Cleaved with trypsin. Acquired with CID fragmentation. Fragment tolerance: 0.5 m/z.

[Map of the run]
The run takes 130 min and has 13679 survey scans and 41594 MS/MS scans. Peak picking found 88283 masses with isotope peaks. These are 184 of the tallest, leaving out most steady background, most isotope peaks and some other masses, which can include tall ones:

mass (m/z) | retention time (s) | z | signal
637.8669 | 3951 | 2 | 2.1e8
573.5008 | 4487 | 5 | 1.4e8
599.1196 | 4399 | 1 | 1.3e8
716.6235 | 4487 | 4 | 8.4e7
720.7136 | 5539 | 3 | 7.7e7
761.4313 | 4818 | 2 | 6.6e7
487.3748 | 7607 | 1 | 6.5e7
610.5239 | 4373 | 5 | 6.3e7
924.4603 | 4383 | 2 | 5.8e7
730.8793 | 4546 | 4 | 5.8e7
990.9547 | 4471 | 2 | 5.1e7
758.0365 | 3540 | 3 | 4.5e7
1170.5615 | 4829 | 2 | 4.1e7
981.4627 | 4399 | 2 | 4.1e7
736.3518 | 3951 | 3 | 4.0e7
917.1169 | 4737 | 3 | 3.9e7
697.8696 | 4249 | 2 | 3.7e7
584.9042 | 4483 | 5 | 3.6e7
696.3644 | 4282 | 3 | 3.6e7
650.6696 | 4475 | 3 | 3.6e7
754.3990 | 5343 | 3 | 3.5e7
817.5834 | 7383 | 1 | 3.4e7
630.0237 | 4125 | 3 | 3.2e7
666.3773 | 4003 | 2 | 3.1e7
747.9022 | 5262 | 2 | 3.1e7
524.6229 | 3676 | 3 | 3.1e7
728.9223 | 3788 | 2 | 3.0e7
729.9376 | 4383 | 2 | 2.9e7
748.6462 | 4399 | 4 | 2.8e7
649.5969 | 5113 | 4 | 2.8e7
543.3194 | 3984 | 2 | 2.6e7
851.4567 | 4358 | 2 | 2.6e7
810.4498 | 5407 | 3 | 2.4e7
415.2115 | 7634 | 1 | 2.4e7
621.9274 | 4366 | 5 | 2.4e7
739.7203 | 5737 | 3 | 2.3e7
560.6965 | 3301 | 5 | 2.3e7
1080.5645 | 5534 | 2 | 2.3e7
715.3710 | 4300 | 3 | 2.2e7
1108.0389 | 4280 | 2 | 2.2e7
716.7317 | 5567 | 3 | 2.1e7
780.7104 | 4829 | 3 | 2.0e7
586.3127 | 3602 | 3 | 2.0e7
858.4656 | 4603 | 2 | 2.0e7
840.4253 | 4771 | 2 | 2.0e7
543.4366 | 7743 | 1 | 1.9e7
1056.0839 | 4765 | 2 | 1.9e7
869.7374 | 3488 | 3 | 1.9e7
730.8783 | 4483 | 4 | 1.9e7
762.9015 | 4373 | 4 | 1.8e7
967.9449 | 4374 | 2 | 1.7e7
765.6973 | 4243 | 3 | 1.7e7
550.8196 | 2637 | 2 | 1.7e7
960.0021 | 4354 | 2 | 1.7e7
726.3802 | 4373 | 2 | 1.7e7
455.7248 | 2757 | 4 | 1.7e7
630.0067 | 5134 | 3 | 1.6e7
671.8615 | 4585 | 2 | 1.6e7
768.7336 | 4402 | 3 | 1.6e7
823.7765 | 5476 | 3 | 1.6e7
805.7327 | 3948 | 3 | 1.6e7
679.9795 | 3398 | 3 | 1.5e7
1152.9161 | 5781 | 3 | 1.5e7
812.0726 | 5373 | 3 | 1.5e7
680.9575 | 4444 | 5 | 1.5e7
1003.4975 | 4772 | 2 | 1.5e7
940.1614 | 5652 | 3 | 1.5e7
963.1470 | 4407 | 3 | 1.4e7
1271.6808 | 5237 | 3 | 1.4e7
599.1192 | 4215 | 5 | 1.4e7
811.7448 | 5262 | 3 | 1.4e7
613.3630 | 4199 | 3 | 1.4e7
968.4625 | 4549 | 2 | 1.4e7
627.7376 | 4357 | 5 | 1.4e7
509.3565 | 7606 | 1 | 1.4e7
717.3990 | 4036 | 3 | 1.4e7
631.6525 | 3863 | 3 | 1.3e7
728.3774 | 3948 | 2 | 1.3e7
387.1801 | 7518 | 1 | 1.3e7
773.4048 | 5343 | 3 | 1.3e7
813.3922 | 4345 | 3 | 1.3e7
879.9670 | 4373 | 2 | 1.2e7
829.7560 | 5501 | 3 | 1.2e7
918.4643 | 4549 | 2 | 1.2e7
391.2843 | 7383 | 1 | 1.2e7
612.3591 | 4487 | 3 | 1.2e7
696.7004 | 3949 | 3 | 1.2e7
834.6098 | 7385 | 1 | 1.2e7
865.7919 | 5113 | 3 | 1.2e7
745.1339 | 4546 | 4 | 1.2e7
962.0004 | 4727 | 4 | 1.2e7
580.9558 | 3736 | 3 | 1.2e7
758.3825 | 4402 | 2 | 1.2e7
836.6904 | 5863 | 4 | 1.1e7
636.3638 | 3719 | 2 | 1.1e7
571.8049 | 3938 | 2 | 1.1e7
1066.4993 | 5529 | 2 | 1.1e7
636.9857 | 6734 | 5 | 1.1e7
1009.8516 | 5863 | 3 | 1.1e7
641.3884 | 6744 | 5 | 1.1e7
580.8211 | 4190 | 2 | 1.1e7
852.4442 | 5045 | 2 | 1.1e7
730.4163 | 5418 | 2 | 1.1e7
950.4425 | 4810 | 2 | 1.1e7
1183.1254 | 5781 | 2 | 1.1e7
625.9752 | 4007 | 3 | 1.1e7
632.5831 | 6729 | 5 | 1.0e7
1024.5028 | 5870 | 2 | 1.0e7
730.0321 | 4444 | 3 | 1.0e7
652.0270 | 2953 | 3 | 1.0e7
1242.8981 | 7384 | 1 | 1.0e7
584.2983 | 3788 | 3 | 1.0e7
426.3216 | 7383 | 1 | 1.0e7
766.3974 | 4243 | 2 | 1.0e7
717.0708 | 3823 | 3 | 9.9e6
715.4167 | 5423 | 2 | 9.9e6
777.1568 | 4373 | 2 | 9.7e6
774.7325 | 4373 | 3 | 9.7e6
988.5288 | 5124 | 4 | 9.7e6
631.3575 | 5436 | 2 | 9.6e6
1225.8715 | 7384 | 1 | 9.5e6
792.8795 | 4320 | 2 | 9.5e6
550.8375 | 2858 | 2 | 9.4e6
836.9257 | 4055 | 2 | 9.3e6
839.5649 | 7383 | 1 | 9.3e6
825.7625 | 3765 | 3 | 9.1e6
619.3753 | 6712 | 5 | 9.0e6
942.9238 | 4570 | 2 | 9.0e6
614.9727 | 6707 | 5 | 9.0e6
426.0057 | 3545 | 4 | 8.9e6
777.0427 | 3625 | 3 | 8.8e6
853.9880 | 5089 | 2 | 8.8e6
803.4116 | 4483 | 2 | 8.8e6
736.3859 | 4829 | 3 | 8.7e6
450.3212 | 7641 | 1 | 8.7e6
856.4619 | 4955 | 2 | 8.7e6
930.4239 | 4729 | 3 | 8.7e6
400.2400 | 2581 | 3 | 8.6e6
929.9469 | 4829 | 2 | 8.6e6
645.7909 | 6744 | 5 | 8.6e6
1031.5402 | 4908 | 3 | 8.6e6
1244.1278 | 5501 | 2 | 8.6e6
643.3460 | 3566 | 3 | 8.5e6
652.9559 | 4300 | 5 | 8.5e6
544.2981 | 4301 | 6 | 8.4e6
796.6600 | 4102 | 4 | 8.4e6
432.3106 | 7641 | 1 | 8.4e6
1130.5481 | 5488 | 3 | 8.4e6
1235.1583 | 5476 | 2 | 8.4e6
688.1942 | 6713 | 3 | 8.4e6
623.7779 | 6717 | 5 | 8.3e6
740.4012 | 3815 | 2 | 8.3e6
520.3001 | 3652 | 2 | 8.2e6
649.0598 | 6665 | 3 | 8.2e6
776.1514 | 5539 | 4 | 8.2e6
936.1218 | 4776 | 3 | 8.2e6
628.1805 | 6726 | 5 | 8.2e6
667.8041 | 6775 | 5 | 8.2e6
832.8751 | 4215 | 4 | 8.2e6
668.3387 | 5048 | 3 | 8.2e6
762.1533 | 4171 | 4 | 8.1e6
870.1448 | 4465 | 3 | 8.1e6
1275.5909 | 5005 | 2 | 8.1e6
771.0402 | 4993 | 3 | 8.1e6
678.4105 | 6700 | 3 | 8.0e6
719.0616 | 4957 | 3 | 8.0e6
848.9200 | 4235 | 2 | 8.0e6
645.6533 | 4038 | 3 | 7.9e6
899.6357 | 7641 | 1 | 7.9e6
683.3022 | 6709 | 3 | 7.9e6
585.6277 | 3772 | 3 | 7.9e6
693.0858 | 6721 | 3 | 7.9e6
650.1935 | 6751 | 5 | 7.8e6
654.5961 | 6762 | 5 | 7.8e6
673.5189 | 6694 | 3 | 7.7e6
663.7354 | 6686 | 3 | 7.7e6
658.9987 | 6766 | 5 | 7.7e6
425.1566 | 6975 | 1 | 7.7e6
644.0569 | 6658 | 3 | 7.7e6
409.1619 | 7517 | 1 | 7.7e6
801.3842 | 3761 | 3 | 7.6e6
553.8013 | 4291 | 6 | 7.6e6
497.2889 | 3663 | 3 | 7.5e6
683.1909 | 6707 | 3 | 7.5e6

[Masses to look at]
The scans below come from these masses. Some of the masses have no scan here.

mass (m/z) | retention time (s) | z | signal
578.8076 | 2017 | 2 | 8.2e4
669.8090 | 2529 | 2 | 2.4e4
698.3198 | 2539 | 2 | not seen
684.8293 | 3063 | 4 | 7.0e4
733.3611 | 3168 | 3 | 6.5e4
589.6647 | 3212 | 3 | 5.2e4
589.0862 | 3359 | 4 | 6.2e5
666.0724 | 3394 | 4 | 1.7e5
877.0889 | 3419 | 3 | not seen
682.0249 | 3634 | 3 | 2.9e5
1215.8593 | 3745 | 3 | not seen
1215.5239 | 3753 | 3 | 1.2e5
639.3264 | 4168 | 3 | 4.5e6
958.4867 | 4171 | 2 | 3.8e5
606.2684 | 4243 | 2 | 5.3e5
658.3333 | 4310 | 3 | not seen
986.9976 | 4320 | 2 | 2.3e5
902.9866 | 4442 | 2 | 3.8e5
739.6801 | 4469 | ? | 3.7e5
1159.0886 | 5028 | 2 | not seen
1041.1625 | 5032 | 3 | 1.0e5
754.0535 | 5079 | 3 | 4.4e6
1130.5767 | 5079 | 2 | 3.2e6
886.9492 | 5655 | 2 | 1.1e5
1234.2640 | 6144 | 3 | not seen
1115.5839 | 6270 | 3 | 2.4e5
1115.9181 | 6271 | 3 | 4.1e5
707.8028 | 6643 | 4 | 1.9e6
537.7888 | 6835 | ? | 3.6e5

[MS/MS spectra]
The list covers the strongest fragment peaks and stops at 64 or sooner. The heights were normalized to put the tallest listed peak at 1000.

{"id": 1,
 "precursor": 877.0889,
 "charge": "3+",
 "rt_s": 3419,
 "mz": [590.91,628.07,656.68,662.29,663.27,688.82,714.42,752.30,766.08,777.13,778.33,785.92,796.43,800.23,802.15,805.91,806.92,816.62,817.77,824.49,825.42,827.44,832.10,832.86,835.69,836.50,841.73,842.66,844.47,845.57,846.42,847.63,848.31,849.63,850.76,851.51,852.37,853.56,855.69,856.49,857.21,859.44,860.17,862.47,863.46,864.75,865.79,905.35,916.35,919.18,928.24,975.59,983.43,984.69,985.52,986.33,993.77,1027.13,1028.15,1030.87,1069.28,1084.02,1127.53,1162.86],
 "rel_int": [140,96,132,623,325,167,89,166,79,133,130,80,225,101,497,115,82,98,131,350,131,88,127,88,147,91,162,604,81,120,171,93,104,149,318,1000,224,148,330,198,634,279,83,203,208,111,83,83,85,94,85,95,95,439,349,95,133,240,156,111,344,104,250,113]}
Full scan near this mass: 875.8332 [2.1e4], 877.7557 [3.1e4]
Proposed peptide: GTFASLSELH(cam)C(cam)DKLHVDPENFR
Confidence: 20%
Not ruled out: GTFASLSELHC(cam)DKLH(cam)VDPENFR 10%; GTFASLSELHC(cam)D(cam)KLHVDPENFR 5%; other 65%
Positional isomers that this scan does not fully resolve.
Fragment annotation, taking the likeliest candidate:
662.29,y5
862.47,y13 2+
919.18,y14 2+
983.43,y15 2+
1027.13,y16 2+
1162.86,y19 2+
824.49,y20 3+
752.30,b13 2+
984.69,b17 2+
663.27,y5 isotope

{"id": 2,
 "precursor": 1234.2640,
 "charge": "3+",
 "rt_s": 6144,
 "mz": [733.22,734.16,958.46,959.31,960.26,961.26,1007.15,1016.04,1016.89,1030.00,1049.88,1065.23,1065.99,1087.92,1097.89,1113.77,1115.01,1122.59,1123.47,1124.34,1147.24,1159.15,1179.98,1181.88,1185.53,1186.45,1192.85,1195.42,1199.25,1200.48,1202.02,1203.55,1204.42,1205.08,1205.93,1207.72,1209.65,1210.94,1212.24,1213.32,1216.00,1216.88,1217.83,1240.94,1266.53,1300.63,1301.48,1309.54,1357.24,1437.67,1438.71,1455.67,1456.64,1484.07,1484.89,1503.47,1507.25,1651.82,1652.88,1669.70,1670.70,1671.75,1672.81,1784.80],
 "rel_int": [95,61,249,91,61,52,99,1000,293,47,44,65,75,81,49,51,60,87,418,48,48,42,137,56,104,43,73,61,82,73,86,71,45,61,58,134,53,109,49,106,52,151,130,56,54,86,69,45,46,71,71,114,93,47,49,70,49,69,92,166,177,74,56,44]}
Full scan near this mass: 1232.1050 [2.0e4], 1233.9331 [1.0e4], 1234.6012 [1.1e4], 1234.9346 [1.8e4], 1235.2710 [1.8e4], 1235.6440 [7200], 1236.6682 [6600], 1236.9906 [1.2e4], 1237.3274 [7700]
Proposed peptide: TLPYLVSNVIELLDVDPNDQEEDGANIDLDSQR with an M+1 precursor
Confidence: 50%
Not ruled out: TLPYLVSN(deam)VIELLDVDPNDQEEDGANIDLDSQR 20%; other 30%
Fragment annotation, taking the likeliest candidate:
733.22,y6
1203.55,y11
958.46,y17 2+
1016.04,y18 2+
1123.47,y20 2+
1179.98,y21 2+
1300.63,y23 2+
1357.24,y24 2+
1507.25,y27 2+
1455.67,b13
1669.70,b15
1784.80,b16
1484.07,b27 2+
1185.53,y11-H2O
1437.67,b13-H2O
1651.82,b15-H2O
1652.88,b15-NH3
1204.42,y11 isotope
1456.64,b13 isotope
1670.70,b15 isotope

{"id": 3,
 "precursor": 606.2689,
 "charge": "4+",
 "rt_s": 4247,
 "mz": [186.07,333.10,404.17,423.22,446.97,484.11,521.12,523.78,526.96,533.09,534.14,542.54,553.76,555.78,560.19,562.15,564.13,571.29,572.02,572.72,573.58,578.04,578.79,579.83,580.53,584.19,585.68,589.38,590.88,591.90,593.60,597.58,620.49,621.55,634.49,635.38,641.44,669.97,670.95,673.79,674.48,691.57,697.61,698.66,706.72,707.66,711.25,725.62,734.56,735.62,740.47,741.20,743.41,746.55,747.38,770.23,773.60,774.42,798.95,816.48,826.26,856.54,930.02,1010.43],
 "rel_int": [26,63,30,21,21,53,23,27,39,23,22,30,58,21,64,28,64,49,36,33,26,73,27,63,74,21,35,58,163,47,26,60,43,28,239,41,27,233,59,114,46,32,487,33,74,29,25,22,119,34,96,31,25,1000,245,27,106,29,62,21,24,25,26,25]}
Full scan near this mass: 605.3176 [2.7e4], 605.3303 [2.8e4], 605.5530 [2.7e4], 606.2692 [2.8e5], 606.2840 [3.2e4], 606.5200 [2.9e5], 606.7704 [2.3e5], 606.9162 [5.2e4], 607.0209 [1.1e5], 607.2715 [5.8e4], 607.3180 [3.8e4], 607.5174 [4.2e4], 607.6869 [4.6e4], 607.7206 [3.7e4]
Proposed peptide: NAFAC(cam)FDEEASGFIHEDH(cam)LR
Confidence: 35%
Not ruled out: NAFAC(cam)FDEEASGFIH(cam)EDHLR 15%; NAFAC(cam)FDEEASGFIHED(cam)HLR 15%; NAFAC(cam)FDEEASGFIHE(cam)DHLR 5%; other 30%
Positional isomers that this scan does not fully resolve.
Fragment annotation, taking the likeliest candidate:
590.88,y9 2+
634.49,y10 2+
669.97,y11 2+
734.56,y12 2+
798.95,y13 2+
856.54,y14 2+
930.02,y15 2+
673.79,y16 3+
697.61,y17 3+
746.55,y18 3+
186.07,b2
333.10,b3
404.17,b4
564.13,b5
711.25,b6
826.26,b7
740.47,y18-H2O 3+

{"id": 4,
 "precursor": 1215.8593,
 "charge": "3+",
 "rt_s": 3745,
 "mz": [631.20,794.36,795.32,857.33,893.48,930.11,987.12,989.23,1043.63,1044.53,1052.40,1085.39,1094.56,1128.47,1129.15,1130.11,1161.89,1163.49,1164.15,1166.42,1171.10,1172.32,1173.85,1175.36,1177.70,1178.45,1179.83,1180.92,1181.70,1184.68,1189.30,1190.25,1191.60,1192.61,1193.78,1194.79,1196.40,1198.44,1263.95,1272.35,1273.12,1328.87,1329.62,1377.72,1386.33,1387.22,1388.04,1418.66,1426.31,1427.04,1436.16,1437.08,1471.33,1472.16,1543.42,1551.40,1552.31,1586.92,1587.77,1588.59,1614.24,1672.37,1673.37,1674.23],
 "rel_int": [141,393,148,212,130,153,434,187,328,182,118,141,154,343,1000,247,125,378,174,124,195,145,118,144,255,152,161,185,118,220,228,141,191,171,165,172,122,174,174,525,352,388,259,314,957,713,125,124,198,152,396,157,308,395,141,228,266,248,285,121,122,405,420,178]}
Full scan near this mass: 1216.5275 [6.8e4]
Proposed peptide: NGEGDAC(cam)AVDIDGDGILNERDNC(cam)QYVYNVDQR with an M+1 precursor
Confidence: 55%
Not ruled out: NGEGDAC(cam)AVDIDGDGILN(deam)ERDNC(cam)QYVYNVDQR 20%; NGEGDAC(cam)AVDIDGDGILNERDN(deam)C(cam)QYVYNVDQR 10%; other 15%
Fragment annotation, taking the likeliest candidate:
631.20,y5
794.36,y6
893.48,y7
1184.68,y9
930.11,y14 2+
987.12,y15 2+
1043.63,y16 2+
1128.47,y18 2+
1272.35,y21 2+
1328.87,y22 2+
1386.33,y23 2+
1471.33,y25 2+
1551.40,y26 2+
1586.92,y27 2+
989.23,b10
1426.31,b26 2+
1614.24,b29 2+
857.33,b9-NH3
795.32,y6 isotope

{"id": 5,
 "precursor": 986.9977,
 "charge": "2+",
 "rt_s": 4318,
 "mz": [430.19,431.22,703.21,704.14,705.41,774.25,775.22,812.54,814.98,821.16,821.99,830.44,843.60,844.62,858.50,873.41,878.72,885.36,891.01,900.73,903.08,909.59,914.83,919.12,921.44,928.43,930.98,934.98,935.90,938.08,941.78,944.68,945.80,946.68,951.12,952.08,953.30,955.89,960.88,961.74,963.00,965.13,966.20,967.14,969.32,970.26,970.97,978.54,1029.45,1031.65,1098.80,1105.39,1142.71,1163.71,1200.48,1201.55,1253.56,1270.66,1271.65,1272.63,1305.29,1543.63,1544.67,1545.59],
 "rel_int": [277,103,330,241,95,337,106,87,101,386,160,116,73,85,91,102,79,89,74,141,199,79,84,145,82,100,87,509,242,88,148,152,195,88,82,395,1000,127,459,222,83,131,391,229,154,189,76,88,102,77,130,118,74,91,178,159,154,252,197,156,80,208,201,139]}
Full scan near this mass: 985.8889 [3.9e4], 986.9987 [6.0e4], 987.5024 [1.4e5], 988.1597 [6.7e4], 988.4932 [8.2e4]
Proposed peptide: (cam)-C(cam)DRVDQLTAQLADLAAR
Confidence: 35%
Not ruled out: C(cam)D(cam)RVDQLTAQLADLAAR 5%; other 60%
Positional isomers that this scan does not fully resolve.
Fragment annotation, taking the likeliest candidate:
430.19,y4
928.43,y9
1029.45,y10
1142.71,y11
1270.66,y12
821.16,y15 2+
878.72,y16 2+
703.21,b5
1543.63,b13
1253.56,y12-NH3
891.01,b16-H2O 2+
431.22,y4 isotope
1271.65,y12 isotope
1544.67,b13 isotope

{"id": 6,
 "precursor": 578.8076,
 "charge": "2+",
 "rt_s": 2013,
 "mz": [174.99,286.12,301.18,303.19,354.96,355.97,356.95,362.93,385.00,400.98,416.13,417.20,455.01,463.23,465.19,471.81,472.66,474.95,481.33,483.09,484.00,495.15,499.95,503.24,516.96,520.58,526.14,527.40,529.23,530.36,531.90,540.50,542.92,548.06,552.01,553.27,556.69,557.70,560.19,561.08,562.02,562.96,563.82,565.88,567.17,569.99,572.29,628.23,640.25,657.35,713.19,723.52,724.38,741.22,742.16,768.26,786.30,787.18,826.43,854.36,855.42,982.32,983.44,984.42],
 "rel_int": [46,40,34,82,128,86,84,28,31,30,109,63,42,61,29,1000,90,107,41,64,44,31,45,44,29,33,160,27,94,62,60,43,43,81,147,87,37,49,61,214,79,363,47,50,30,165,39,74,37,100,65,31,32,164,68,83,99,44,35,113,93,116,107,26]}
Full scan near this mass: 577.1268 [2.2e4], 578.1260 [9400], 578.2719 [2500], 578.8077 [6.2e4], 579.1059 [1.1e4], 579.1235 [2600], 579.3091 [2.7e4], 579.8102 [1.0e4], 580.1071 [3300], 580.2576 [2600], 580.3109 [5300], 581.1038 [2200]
Proposed peptide: (ac)-GDREQLLQR
Confidence: 98%
Fragment annotation:
174.99,y1
303.19,y2
416.13,y3
529.23,y4
657.35,y5
786.30,y6
471.81,y7 2+
628.23,b5
741.22,b6
854.36,b7
982.32,b8
286.12,y2-NH3
640.25,y5-NH3
768.26,y6-H2O
483.09,b4-NH3
569.99,precursor-H2O 2+
742.16,b6 isotope
787.18,y6 isotope

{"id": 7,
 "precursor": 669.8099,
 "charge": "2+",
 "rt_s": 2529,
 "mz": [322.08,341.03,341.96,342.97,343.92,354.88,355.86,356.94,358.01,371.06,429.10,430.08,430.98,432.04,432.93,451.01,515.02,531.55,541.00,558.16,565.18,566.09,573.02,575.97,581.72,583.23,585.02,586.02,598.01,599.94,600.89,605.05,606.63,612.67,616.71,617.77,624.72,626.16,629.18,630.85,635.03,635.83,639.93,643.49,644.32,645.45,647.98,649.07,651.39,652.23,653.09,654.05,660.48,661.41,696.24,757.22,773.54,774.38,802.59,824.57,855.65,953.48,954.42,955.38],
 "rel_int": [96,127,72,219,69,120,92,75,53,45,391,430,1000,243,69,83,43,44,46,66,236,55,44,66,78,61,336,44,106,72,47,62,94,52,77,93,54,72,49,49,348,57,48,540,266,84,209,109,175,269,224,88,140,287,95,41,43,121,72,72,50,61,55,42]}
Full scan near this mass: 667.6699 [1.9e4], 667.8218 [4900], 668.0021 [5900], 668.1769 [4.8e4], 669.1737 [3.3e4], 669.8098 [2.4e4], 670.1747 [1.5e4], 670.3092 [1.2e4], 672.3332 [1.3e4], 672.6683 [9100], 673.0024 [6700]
Proposed peptide: GISQEQMNEFR
Confidence: 99%
Fragment annotation:
322.08,y2
565.18,y4
696.24,y5
953.48,y7
585.02,y9 2+
774.38,b7
626.16,b6-NH3
757.22,b7-NH3
566.09,y4 isotope

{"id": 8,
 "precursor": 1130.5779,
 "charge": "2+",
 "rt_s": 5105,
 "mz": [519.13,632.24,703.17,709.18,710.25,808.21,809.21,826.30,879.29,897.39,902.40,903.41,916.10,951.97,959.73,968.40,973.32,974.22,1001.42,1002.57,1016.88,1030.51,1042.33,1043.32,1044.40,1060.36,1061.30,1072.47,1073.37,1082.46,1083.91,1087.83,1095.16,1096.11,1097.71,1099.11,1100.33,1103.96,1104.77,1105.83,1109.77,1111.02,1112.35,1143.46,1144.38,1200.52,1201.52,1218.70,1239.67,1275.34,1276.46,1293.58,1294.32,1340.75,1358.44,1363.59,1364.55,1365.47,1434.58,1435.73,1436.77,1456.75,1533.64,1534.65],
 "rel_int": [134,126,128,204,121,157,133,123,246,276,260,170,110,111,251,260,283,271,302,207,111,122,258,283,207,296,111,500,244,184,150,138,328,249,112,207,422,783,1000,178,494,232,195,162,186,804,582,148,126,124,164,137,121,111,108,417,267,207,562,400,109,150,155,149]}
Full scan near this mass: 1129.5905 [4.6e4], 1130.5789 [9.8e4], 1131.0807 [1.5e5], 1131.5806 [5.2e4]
Proposed peptide: SINPDEAVAYGAAVQAAILSGDK
Confidence: 99%
Fragment annotation:
519.13,y5
632.24,y6
703.17,y7
902.40,y9
1001.42,y10
1072.47,y11
1143.46,y12
1200.52,y13
1363.59,y14
1434.58,y15
1533.64,y16
1030.51,y21 2+
826.30,b8
897.39,b9
1060.36,b10
1358.44,b14
709.18,b7-H2O
808.21,b8-H2O
879.29,b9-H2O
1042.33,b10-H2O
1043.32,b10-NH3
1100.33,b11-NH3
903.41,y9 isotope
1002.57,y10 isotope
1044.40,b10-NH3 isotope
1061.30,b10 isotope
1073.37,y11 isotope
1201.52,y13 isotope
1364.55,y14 isotope
1435.73,y15 isotope
1534.65,y16 isotope

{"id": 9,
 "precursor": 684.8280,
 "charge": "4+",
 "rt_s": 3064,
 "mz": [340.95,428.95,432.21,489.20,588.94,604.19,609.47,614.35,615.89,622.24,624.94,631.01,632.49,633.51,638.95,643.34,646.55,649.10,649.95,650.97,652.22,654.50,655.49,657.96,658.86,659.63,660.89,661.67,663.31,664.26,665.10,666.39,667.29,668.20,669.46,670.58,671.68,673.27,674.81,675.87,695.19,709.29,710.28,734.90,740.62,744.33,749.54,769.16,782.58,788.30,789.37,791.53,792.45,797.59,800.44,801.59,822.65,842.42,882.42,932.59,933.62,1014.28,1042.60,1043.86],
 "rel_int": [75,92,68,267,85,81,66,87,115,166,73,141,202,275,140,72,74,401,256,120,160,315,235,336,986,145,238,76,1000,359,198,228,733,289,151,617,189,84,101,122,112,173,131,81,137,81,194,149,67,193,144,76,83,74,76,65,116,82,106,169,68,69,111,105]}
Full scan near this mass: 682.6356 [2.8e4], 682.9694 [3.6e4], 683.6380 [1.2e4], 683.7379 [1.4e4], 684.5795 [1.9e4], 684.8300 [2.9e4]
Proposed peptide: AQRYEYNRYNQLYTYGYGSVAR with an M+1 precursor
Confidence: 30%
Not ruled out: AQ(deam)RYEYNRYNQLYTYGYGSVAR 20%; AQRYEYNRYN(deam)QLYTYGYGSVAR 10%; AQRYEYN(deam)RYNQLYTYGYGSVAR 10%; other 30%
Fragment annotation, taking the likeliest candidate:
432.21,y4
489.20,y5
652.22,y6
709.29,y7
800.44,b12 2+
932.59,b14 2+
1014.28,b15 2+
1042.60,b16 2+
734.90,b11-H2O 2+

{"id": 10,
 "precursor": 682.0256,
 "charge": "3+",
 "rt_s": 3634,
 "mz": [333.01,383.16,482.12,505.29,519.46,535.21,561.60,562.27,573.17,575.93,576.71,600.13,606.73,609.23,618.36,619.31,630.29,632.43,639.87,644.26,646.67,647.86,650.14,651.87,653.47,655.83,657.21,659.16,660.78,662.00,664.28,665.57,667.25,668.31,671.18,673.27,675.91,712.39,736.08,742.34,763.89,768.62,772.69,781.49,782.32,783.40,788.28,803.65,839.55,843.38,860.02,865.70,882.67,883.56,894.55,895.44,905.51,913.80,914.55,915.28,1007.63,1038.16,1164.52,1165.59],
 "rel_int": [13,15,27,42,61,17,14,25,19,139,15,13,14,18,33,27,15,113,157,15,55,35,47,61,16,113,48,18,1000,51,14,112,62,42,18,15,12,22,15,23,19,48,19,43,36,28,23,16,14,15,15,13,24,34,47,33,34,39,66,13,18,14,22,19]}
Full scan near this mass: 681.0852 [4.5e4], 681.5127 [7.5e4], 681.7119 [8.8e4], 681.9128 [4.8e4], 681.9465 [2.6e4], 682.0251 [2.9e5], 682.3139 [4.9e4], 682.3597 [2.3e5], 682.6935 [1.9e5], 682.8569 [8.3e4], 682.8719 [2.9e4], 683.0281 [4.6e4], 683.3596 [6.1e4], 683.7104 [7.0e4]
Proposed peptide: IGWRNDASHLLVFTTDAK
Confidence: 90%
Fragment annotation:
781.49,y7
894.55,y8
651.87,y12 2+
742.34,b6
519.46,b9 2+
575.93,b10 2+
632.43,b11 2+
895.44,y8 isotope

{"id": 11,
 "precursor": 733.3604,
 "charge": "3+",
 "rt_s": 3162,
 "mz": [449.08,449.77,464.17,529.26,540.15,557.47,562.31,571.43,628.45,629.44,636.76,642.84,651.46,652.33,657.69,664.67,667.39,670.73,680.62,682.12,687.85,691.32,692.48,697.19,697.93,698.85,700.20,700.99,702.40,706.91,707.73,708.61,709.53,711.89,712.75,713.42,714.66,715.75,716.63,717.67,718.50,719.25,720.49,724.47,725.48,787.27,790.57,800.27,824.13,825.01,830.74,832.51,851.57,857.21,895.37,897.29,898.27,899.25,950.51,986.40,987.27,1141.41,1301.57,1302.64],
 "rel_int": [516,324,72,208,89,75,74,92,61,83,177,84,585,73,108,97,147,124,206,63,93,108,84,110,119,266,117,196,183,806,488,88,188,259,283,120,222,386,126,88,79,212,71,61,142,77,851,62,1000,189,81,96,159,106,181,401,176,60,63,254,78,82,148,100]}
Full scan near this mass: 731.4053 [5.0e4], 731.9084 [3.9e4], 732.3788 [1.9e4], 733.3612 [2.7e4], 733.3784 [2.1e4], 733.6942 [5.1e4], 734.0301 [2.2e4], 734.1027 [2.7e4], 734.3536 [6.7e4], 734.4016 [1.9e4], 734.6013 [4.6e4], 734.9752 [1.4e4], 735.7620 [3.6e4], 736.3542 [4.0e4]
Proposed peptide: (cam)-AVAQLTYHSLC(cam)PPDDLANR
Confidence: 30%
Not ruled out: other 70%
Fragment annotation:
800.27,y7
897.29,y8
449.08,y8 2+
529.26,y9 2+
629.44,y11 2+
697.93,y12 2+
950.51,y16 2+
986.40,y17 2+
540.15,b5
1141.41,b10
571.43,b10 2+
1301.57,b11
651.46,b11 2+
700.20,b12 2+
787.27,b7-NH3
562.31,b10-H2O 2+
898.27,y8 isotope
1302.64,b11 isotope

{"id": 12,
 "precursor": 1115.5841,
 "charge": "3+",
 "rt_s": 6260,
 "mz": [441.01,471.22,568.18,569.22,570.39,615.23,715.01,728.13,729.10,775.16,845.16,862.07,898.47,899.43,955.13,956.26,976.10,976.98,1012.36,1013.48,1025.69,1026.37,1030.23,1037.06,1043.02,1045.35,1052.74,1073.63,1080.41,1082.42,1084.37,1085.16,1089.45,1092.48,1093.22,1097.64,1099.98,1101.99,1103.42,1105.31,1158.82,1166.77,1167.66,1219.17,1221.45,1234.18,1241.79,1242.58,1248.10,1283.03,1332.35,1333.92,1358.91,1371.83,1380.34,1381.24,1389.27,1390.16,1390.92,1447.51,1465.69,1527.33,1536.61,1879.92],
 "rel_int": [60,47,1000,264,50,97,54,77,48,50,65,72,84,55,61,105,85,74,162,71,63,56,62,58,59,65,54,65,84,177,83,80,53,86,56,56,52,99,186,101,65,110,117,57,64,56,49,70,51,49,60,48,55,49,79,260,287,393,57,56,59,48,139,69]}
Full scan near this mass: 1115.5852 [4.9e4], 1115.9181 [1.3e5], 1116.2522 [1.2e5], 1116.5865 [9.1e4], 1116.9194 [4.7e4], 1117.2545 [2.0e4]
Proposed peptide: STLITDGSSPINLFNTAFGLLGLGSDGQPPVQK
Confidence: 90%
Fragment annotation:
471.22,y4
568.18,y5
1012.36,y10
1080.41,y21 2+
775.16,b8
1879.92,b18
1025.69,b20 2+
1082.42,b21 2+
1166.77,b23 2+
1389.27,b28 2+
1101.99,b22-H2O 2+ or b22-NH3 2+
569.22,y5 isotope
1013.48,y10 isotope

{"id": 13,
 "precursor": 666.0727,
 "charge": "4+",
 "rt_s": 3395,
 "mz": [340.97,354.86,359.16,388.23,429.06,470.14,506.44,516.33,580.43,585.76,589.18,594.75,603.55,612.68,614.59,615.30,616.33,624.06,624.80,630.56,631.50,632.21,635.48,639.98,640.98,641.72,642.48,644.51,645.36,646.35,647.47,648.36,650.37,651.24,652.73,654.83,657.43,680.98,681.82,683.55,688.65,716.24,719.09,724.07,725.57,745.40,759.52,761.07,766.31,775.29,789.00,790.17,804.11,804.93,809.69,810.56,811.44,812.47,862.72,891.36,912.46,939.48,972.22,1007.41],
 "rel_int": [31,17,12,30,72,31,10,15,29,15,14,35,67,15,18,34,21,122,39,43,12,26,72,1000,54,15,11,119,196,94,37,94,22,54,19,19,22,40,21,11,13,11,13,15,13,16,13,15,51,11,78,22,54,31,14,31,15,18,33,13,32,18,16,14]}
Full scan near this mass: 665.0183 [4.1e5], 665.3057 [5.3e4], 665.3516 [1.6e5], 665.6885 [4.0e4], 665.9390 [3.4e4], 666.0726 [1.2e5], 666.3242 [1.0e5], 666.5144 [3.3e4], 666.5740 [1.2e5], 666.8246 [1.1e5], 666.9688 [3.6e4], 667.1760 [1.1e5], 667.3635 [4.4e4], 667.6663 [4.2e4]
Proposed peptide: (cam)-RGFEVVYMTEPIDEYC(cam)VQQLK
Confidence: 65%
Not ruled out: other 35%
Fragment annotation:
615.30,y5
648.36,y10 2+
635.48,b10 2+

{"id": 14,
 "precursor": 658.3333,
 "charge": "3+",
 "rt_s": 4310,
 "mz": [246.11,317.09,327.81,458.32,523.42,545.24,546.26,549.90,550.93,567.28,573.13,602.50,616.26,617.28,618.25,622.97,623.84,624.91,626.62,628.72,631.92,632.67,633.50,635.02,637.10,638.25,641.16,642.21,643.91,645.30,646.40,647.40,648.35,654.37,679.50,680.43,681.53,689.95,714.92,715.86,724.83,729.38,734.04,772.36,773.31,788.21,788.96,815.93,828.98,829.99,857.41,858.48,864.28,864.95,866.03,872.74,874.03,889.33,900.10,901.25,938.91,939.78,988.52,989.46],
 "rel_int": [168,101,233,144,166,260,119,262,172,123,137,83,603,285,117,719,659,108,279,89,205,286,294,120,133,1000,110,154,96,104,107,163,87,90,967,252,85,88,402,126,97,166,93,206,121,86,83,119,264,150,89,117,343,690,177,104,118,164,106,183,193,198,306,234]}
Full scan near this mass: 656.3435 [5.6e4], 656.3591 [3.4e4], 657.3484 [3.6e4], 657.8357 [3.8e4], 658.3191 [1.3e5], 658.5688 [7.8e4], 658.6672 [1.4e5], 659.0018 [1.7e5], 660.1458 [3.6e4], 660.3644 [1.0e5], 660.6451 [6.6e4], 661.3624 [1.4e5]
Proposed peptide: (cam)-C(cam)DRVDQLTAQLADLAAR
Confidence: 50%
Not ruled out: other 50%
Fragment annotation:
246.11,y2
317.09,y3
545.24,y5
616.26,y6
729.38,y7
857.41,y8
523.42,b8 2+
622.97,b10 2+
679.50,b11 2+
714.92,b12 2+
772.36,b13 2+
828.98,b14 2+
864.28,b15 2+
900.10,b16 2+
546.26,y5 isotope
617.28,y6 isotope

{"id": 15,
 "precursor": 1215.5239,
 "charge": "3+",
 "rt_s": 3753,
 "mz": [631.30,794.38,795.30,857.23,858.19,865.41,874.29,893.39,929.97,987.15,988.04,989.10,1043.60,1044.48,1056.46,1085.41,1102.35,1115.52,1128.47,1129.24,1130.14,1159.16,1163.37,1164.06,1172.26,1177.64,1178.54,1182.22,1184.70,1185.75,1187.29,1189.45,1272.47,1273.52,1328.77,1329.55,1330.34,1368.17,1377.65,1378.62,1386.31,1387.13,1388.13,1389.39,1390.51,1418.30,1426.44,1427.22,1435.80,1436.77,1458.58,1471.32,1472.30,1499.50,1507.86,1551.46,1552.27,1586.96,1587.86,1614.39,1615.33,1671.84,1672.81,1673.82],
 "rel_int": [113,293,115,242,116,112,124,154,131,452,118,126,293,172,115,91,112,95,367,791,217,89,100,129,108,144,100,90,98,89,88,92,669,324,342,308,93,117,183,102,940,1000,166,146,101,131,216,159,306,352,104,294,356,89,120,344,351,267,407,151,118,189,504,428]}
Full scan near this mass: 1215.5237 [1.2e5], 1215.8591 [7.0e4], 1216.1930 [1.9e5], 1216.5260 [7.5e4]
Proposed peptide: NGEGDAC(cam)AVDIDGDGILNERDNC(cam)QYVYNVDQR
Confidence: 99%
Fragment annotation:
631.30,y5
794.38,y6
893.39,y7
1056.46,y8
1184.70,y9
1458.58,y11
865.41,y13 2+
929.97,y14 2+
987.15,y15 2+
1043.60,y16 2+
1128.47,y18 2+
1272.47,y21 2+
1328.77,y22 2+
1386.31,y23 2+
1435.80,y24 2+
1471.32,y25 2+
1551.46,y26 2+
1586.96,y27 2+
874.29,b9
1102.35,b11
1389.39,b14
1426.44,b26 2+
1507.86,b27 2+
1614.39,b29 2+
1671.84,b30 2+
857.23,b9-NH3
1189.45,a12
1672.81,y29 2+ or b17
795.30,y6 isotope
858.19,b9-NH3 isotope
1185.75,y9 isotope
1390.51,b14 isotope

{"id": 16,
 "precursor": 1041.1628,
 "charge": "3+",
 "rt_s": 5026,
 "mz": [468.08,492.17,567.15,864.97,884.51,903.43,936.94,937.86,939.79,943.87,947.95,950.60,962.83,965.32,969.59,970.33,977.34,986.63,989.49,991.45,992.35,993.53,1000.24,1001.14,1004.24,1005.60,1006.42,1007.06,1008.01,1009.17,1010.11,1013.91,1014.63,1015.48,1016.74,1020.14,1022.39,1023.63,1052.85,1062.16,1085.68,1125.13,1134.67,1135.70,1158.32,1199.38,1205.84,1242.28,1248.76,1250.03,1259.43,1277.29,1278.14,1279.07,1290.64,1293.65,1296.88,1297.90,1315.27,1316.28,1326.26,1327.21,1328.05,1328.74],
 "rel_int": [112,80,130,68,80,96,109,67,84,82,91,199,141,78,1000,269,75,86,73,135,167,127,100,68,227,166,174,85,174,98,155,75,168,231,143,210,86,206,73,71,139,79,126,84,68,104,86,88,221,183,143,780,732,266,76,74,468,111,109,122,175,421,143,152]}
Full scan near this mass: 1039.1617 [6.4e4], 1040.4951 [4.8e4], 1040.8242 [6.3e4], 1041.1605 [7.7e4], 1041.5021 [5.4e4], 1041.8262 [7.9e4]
Proposed peptide: no peptide assigned

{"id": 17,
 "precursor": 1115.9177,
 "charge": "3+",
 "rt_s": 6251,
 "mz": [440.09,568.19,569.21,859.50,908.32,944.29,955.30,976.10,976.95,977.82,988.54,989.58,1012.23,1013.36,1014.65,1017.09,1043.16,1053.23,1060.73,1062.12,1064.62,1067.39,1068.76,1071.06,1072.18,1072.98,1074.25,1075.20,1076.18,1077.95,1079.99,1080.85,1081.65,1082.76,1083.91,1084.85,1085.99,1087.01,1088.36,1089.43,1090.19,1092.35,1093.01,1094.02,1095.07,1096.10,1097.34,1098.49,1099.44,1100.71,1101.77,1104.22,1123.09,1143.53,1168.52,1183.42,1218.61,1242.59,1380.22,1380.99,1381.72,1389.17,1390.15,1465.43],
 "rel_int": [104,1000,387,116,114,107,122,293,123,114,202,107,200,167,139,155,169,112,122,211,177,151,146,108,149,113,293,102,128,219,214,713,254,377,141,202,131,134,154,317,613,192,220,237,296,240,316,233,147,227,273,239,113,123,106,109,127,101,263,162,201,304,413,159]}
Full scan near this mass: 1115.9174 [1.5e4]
Proposed peptide: STLITDGSSPINLFNTAFGLLGLGSDGQPPVQK with an M+1 precursor
Confidence: 40%
Not ruled out: other 60%
Fragment annotation:
568.19,y5
955.30,y9
1079.99,y21 2+
1242.59,y24 2+
1389.17,b28 2+
1168.52,b12-H2O
1101.77,b22-H2O 2+
1380.22,b28-H2O 2+
569.21,y5 isotope

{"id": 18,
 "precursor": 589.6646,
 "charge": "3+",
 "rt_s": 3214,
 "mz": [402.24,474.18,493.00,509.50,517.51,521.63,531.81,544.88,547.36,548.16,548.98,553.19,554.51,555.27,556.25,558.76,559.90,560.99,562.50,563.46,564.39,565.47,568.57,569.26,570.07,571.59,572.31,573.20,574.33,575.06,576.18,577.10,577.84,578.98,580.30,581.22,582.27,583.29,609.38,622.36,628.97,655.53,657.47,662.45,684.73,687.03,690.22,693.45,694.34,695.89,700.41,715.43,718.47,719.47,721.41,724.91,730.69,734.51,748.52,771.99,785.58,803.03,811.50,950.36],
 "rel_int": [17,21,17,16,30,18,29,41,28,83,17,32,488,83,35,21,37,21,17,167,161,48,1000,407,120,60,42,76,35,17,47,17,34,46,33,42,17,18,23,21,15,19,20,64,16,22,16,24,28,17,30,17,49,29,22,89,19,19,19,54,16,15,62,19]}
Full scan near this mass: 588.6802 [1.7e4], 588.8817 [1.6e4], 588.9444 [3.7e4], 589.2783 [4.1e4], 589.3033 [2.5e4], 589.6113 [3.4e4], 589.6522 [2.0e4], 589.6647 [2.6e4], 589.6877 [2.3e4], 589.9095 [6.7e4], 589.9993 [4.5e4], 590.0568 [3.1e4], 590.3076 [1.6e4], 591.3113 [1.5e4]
Proposed peptide: RFAVFLSEVSENKLK
Confidence: 85%
Not ruled out: other 15%
Fragment annotation:
718.47,y6
474.18,b4
568.57,b10 2+
700.41,y6-H2O
719.47,y6 isotope

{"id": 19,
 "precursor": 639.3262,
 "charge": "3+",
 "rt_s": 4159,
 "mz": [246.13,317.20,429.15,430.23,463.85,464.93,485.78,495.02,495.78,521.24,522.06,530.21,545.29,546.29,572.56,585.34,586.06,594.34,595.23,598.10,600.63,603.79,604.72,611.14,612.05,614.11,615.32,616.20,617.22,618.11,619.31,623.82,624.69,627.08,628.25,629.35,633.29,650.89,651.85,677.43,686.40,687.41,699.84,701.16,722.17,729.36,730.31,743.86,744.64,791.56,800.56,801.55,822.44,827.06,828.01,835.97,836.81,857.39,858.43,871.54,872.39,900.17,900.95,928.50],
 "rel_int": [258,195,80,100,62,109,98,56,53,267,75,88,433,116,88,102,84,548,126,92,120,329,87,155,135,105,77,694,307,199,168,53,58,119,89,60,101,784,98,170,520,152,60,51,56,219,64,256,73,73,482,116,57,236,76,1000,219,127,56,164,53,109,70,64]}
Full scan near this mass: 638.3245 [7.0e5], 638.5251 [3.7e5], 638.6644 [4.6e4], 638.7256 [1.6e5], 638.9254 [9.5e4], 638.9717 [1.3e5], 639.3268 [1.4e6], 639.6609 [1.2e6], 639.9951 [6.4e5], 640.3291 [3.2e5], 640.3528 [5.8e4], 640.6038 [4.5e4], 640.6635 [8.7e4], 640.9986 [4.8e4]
Proposed peptide: C(cam)DRVDQLTAQLADLAAR
Confidence: 99%
Fragment annotation:
246.13,y2
317.20,y3
430.23,y4
545.29,y5
616.20,y6
729.36,y7
857.39,y8
429.15,y8 2+
928.50,y9
464.93,y9 2+
530.21,b9 2+
594.34,b10 2+
650.89,b11 2+
686.40,b12 2+
743.86,b13 2+
800.56,b14 2+
835.97,b15 2+
871.54,b16 2+
485.78,b8-H2O 2+
521.24,b9-H2O 2+
585.34,b10-H2O 2+
677.43,b12-H2O 2+
827.06,b15-H2O 2+
633.29,precursor-H2O 3+
546.29,y5 isotope
617.22,y6 isotope
730.31,y7 isotope
858.43,y8 isotope

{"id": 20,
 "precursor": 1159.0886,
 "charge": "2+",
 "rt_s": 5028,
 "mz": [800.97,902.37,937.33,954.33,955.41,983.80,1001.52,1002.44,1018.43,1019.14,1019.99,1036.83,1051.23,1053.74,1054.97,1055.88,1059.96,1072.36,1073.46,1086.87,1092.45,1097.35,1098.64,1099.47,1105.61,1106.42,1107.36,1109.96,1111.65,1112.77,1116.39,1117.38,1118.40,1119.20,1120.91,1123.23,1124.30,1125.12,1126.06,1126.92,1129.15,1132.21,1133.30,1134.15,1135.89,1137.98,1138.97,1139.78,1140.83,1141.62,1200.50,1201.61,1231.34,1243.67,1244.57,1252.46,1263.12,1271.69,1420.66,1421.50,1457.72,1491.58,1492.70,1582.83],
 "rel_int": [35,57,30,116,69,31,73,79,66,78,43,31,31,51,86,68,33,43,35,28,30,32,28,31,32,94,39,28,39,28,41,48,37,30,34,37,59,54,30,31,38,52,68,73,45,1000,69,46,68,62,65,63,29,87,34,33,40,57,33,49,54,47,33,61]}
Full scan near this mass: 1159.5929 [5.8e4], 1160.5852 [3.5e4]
Proposed peptide: (cam)-SINPDEAVAYGAAVQAAILSGDK
Confidence: 35%
Not ruled out: other 65%
Fragment annotation:
902.37,y9
1001.52,y10
1200.50,y13
954.33,b9
1117.38,b10
937.33,b9-NH3
1099.47,b10-H2O
955.41,b9 isotope
1118.40,b10 isotope

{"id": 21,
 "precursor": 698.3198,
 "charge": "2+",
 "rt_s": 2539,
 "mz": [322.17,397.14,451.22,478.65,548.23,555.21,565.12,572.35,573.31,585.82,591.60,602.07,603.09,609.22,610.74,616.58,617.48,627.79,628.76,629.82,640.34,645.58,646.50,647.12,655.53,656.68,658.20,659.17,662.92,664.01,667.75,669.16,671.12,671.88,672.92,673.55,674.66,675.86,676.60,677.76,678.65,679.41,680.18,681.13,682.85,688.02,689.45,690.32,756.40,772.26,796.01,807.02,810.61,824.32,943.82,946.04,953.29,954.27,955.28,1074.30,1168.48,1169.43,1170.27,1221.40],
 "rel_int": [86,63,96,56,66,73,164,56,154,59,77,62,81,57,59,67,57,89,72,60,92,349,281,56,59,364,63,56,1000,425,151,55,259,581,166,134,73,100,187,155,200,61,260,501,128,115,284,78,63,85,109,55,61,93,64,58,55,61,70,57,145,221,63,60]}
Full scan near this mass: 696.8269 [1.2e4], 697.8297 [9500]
Proposed peptide: (cam)-GISQEQMNEFR
Confidence: 35%
Not ruled out: other 65%
Fragment annotation:
322.17,y2
451.22,y3
565.12,y4
824.32,y6
953.29,y7
1168.48,y9
572.35,b5
1074.30,b9
1221.40,b10
548.23,y4-NH3
555.21,b5-NH3
689.45,precursor-H2O 2+

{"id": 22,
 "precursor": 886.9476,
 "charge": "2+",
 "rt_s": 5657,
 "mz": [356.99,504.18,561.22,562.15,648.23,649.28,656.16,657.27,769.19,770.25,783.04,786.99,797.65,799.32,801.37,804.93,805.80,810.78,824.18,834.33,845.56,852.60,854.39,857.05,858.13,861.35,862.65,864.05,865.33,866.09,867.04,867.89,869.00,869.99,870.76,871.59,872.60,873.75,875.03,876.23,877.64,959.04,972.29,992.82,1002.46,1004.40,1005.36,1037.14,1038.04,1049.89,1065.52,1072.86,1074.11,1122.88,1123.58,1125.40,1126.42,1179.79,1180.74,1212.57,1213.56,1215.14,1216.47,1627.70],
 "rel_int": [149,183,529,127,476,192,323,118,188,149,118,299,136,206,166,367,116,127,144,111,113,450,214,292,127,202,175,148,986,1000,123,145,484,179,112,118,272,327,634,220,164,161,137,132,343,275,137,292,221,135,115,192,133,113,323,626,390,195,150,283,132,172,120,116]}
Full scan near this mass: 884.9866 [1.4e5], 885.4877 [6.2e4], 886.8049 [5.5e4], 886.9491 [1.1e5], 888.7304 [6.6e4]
Proposed peptide: (cam)-DAILDALENLSGDELK
Confidence: 85%
Not ruled out: other 15%
Fragment annotation:
504.18,y4
561.22,y5
648.23,y6
1004.40,y9
356.99,b3
656.16,b6
769.19,b7
1125.40,b10
1212.57,b11
562.15,y5 isotope
649.28,y6 isotope
657.27,b6 isotope
1005.36,y9 isotope
1126.42,b10 isotope
1213.56,b11 isotope

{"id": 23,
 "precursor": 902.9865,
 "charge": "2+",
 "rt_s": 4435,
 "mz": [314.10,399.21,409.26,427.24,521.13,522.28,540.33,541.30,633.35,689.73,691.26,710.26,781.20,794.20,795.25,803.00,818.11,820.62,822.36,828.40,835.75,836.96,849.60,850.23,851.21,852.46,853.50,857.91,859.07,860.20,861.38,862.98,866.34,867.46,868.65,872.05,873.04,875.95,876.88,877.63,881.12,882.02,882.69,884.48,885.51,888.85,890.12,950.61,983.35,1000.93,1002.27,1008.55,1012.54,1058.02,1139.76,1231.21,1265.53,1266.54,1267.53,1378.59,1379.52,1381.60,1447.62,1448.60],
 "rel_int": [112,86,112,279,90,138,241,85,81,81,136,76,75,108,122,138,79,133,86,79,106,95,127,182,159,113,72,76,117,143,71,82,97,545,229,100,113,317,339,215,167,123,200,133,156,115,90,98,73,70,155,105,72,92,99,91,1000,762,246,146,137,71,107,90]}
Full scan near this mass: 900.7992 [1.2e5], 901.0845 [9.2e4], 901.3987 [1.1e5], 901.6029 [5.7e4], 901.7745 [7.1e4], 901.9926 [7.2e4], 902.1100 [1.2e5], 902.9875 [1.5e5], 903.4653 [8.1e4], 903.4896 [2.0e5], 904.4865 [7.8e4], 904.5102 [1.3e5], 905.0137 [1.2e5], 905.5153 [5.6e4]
Proposed peptide: SILIIPNAMAADSGLYR
Confidence: 99%
Fragment annotation:
710.26,y6
781.20,y7
852.46,y8
983.35,y9
1265.53,y12
633.35,y12 2+
1378.59,y13
689.73,y13 2+
803.00,y15 2+
314.10,b3
427.24,b4
540.33,b5
822.36,b8
409.26,b4-H2O
522.28,b5-H2O
399.21,a4
541.30,b5 isotope
853.50,y8 isotope
1266.54,y12 isotope
1379.52,y13 isotope

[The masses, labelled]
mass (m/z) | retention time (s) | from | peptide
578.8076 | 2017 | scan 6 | (ac)-GDREQLLQR
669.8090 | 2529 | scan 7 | GISQEQMNEFR
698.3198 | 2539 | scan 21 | (cam)-GISQEQMNEFR (only a guess)
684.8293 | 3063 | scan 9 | AQRYEYNRYNQLYTYGYGSVAR with an M+1 precursor (only a guess)
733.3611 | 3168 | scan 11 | (cam)-AVAQLTYHSLC(cam)PPDDLANR (only a guess)
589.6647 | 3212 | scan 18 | RFAVFLSEVSENKLK
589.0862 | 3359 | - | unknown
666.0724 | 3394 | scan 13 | (cam)-RGFEVVYMTEPIDEYC(cam)VQQLK (uncertain)
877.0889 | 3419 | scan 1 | GTFASLSELH(cam)C(cam)DKLHVDPENFR (only a guess)
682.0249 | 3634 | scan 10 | IGWRNDASHLLVFTTDAK
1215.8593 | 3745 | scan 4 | NGEGDAC(cam)AVDIDGDGILNERDNC(cam)QYVYNVDQR with an M+1 precursor (uncertain)
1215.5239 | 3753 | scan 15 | NGEGDAC(cam)AVDIDGDGILNERDNC(cam)QYVYNVDQR
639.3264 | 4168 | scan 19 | C(cam)DRVDQLTAQLADLAAR
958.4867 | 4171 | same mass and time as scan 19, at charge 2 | C(cam)DRVDQLTAQLADLAAR
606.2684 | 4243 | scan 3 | NAFAC(cam)FDEEASGFIHEDH(cam)LR (only a guess)
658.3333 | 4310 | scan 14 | (cam)-C(cam)DRVDQLTAQLADLAAR (uncertain)
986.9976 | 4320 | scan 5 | (cam)-C(cam)DRVDQLTAQLADLAAR (only a guess)
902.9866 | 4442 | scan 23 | SILIIPNAMAADSGLYR
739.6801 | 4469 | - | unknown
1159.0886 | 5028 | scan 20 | (cam)-SINPDEAVAYGAAVQAAILSGDK (only a guess)
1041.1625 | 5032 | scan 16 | unknown
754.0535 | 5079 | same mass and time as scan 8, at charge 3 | SINPDEAVAYGAAVQAAILSGDK
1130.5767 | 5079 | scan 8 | SINPDEAVAYGAAVQAAILSGDK
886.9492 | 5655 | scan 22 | (cam)-DAILDALENLSGDELK
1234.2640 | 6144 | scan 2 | TLPYLVSNVIELLDVDPNDQEEDGANIDLDSQR with an M+1 precursor (only a guess)
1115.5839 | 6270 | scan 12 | STLITDGSSPINLFNTAFGLLGLGSDGQPPVQK
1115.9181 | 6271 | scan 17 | STLITDGSSPINLFNTAFGLLGLGSDGQPPVQK with an M+1 precursor (only a guess)
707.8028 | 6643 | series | likely a PEG-type polymer or detergent, in a series with steps of C2H4O
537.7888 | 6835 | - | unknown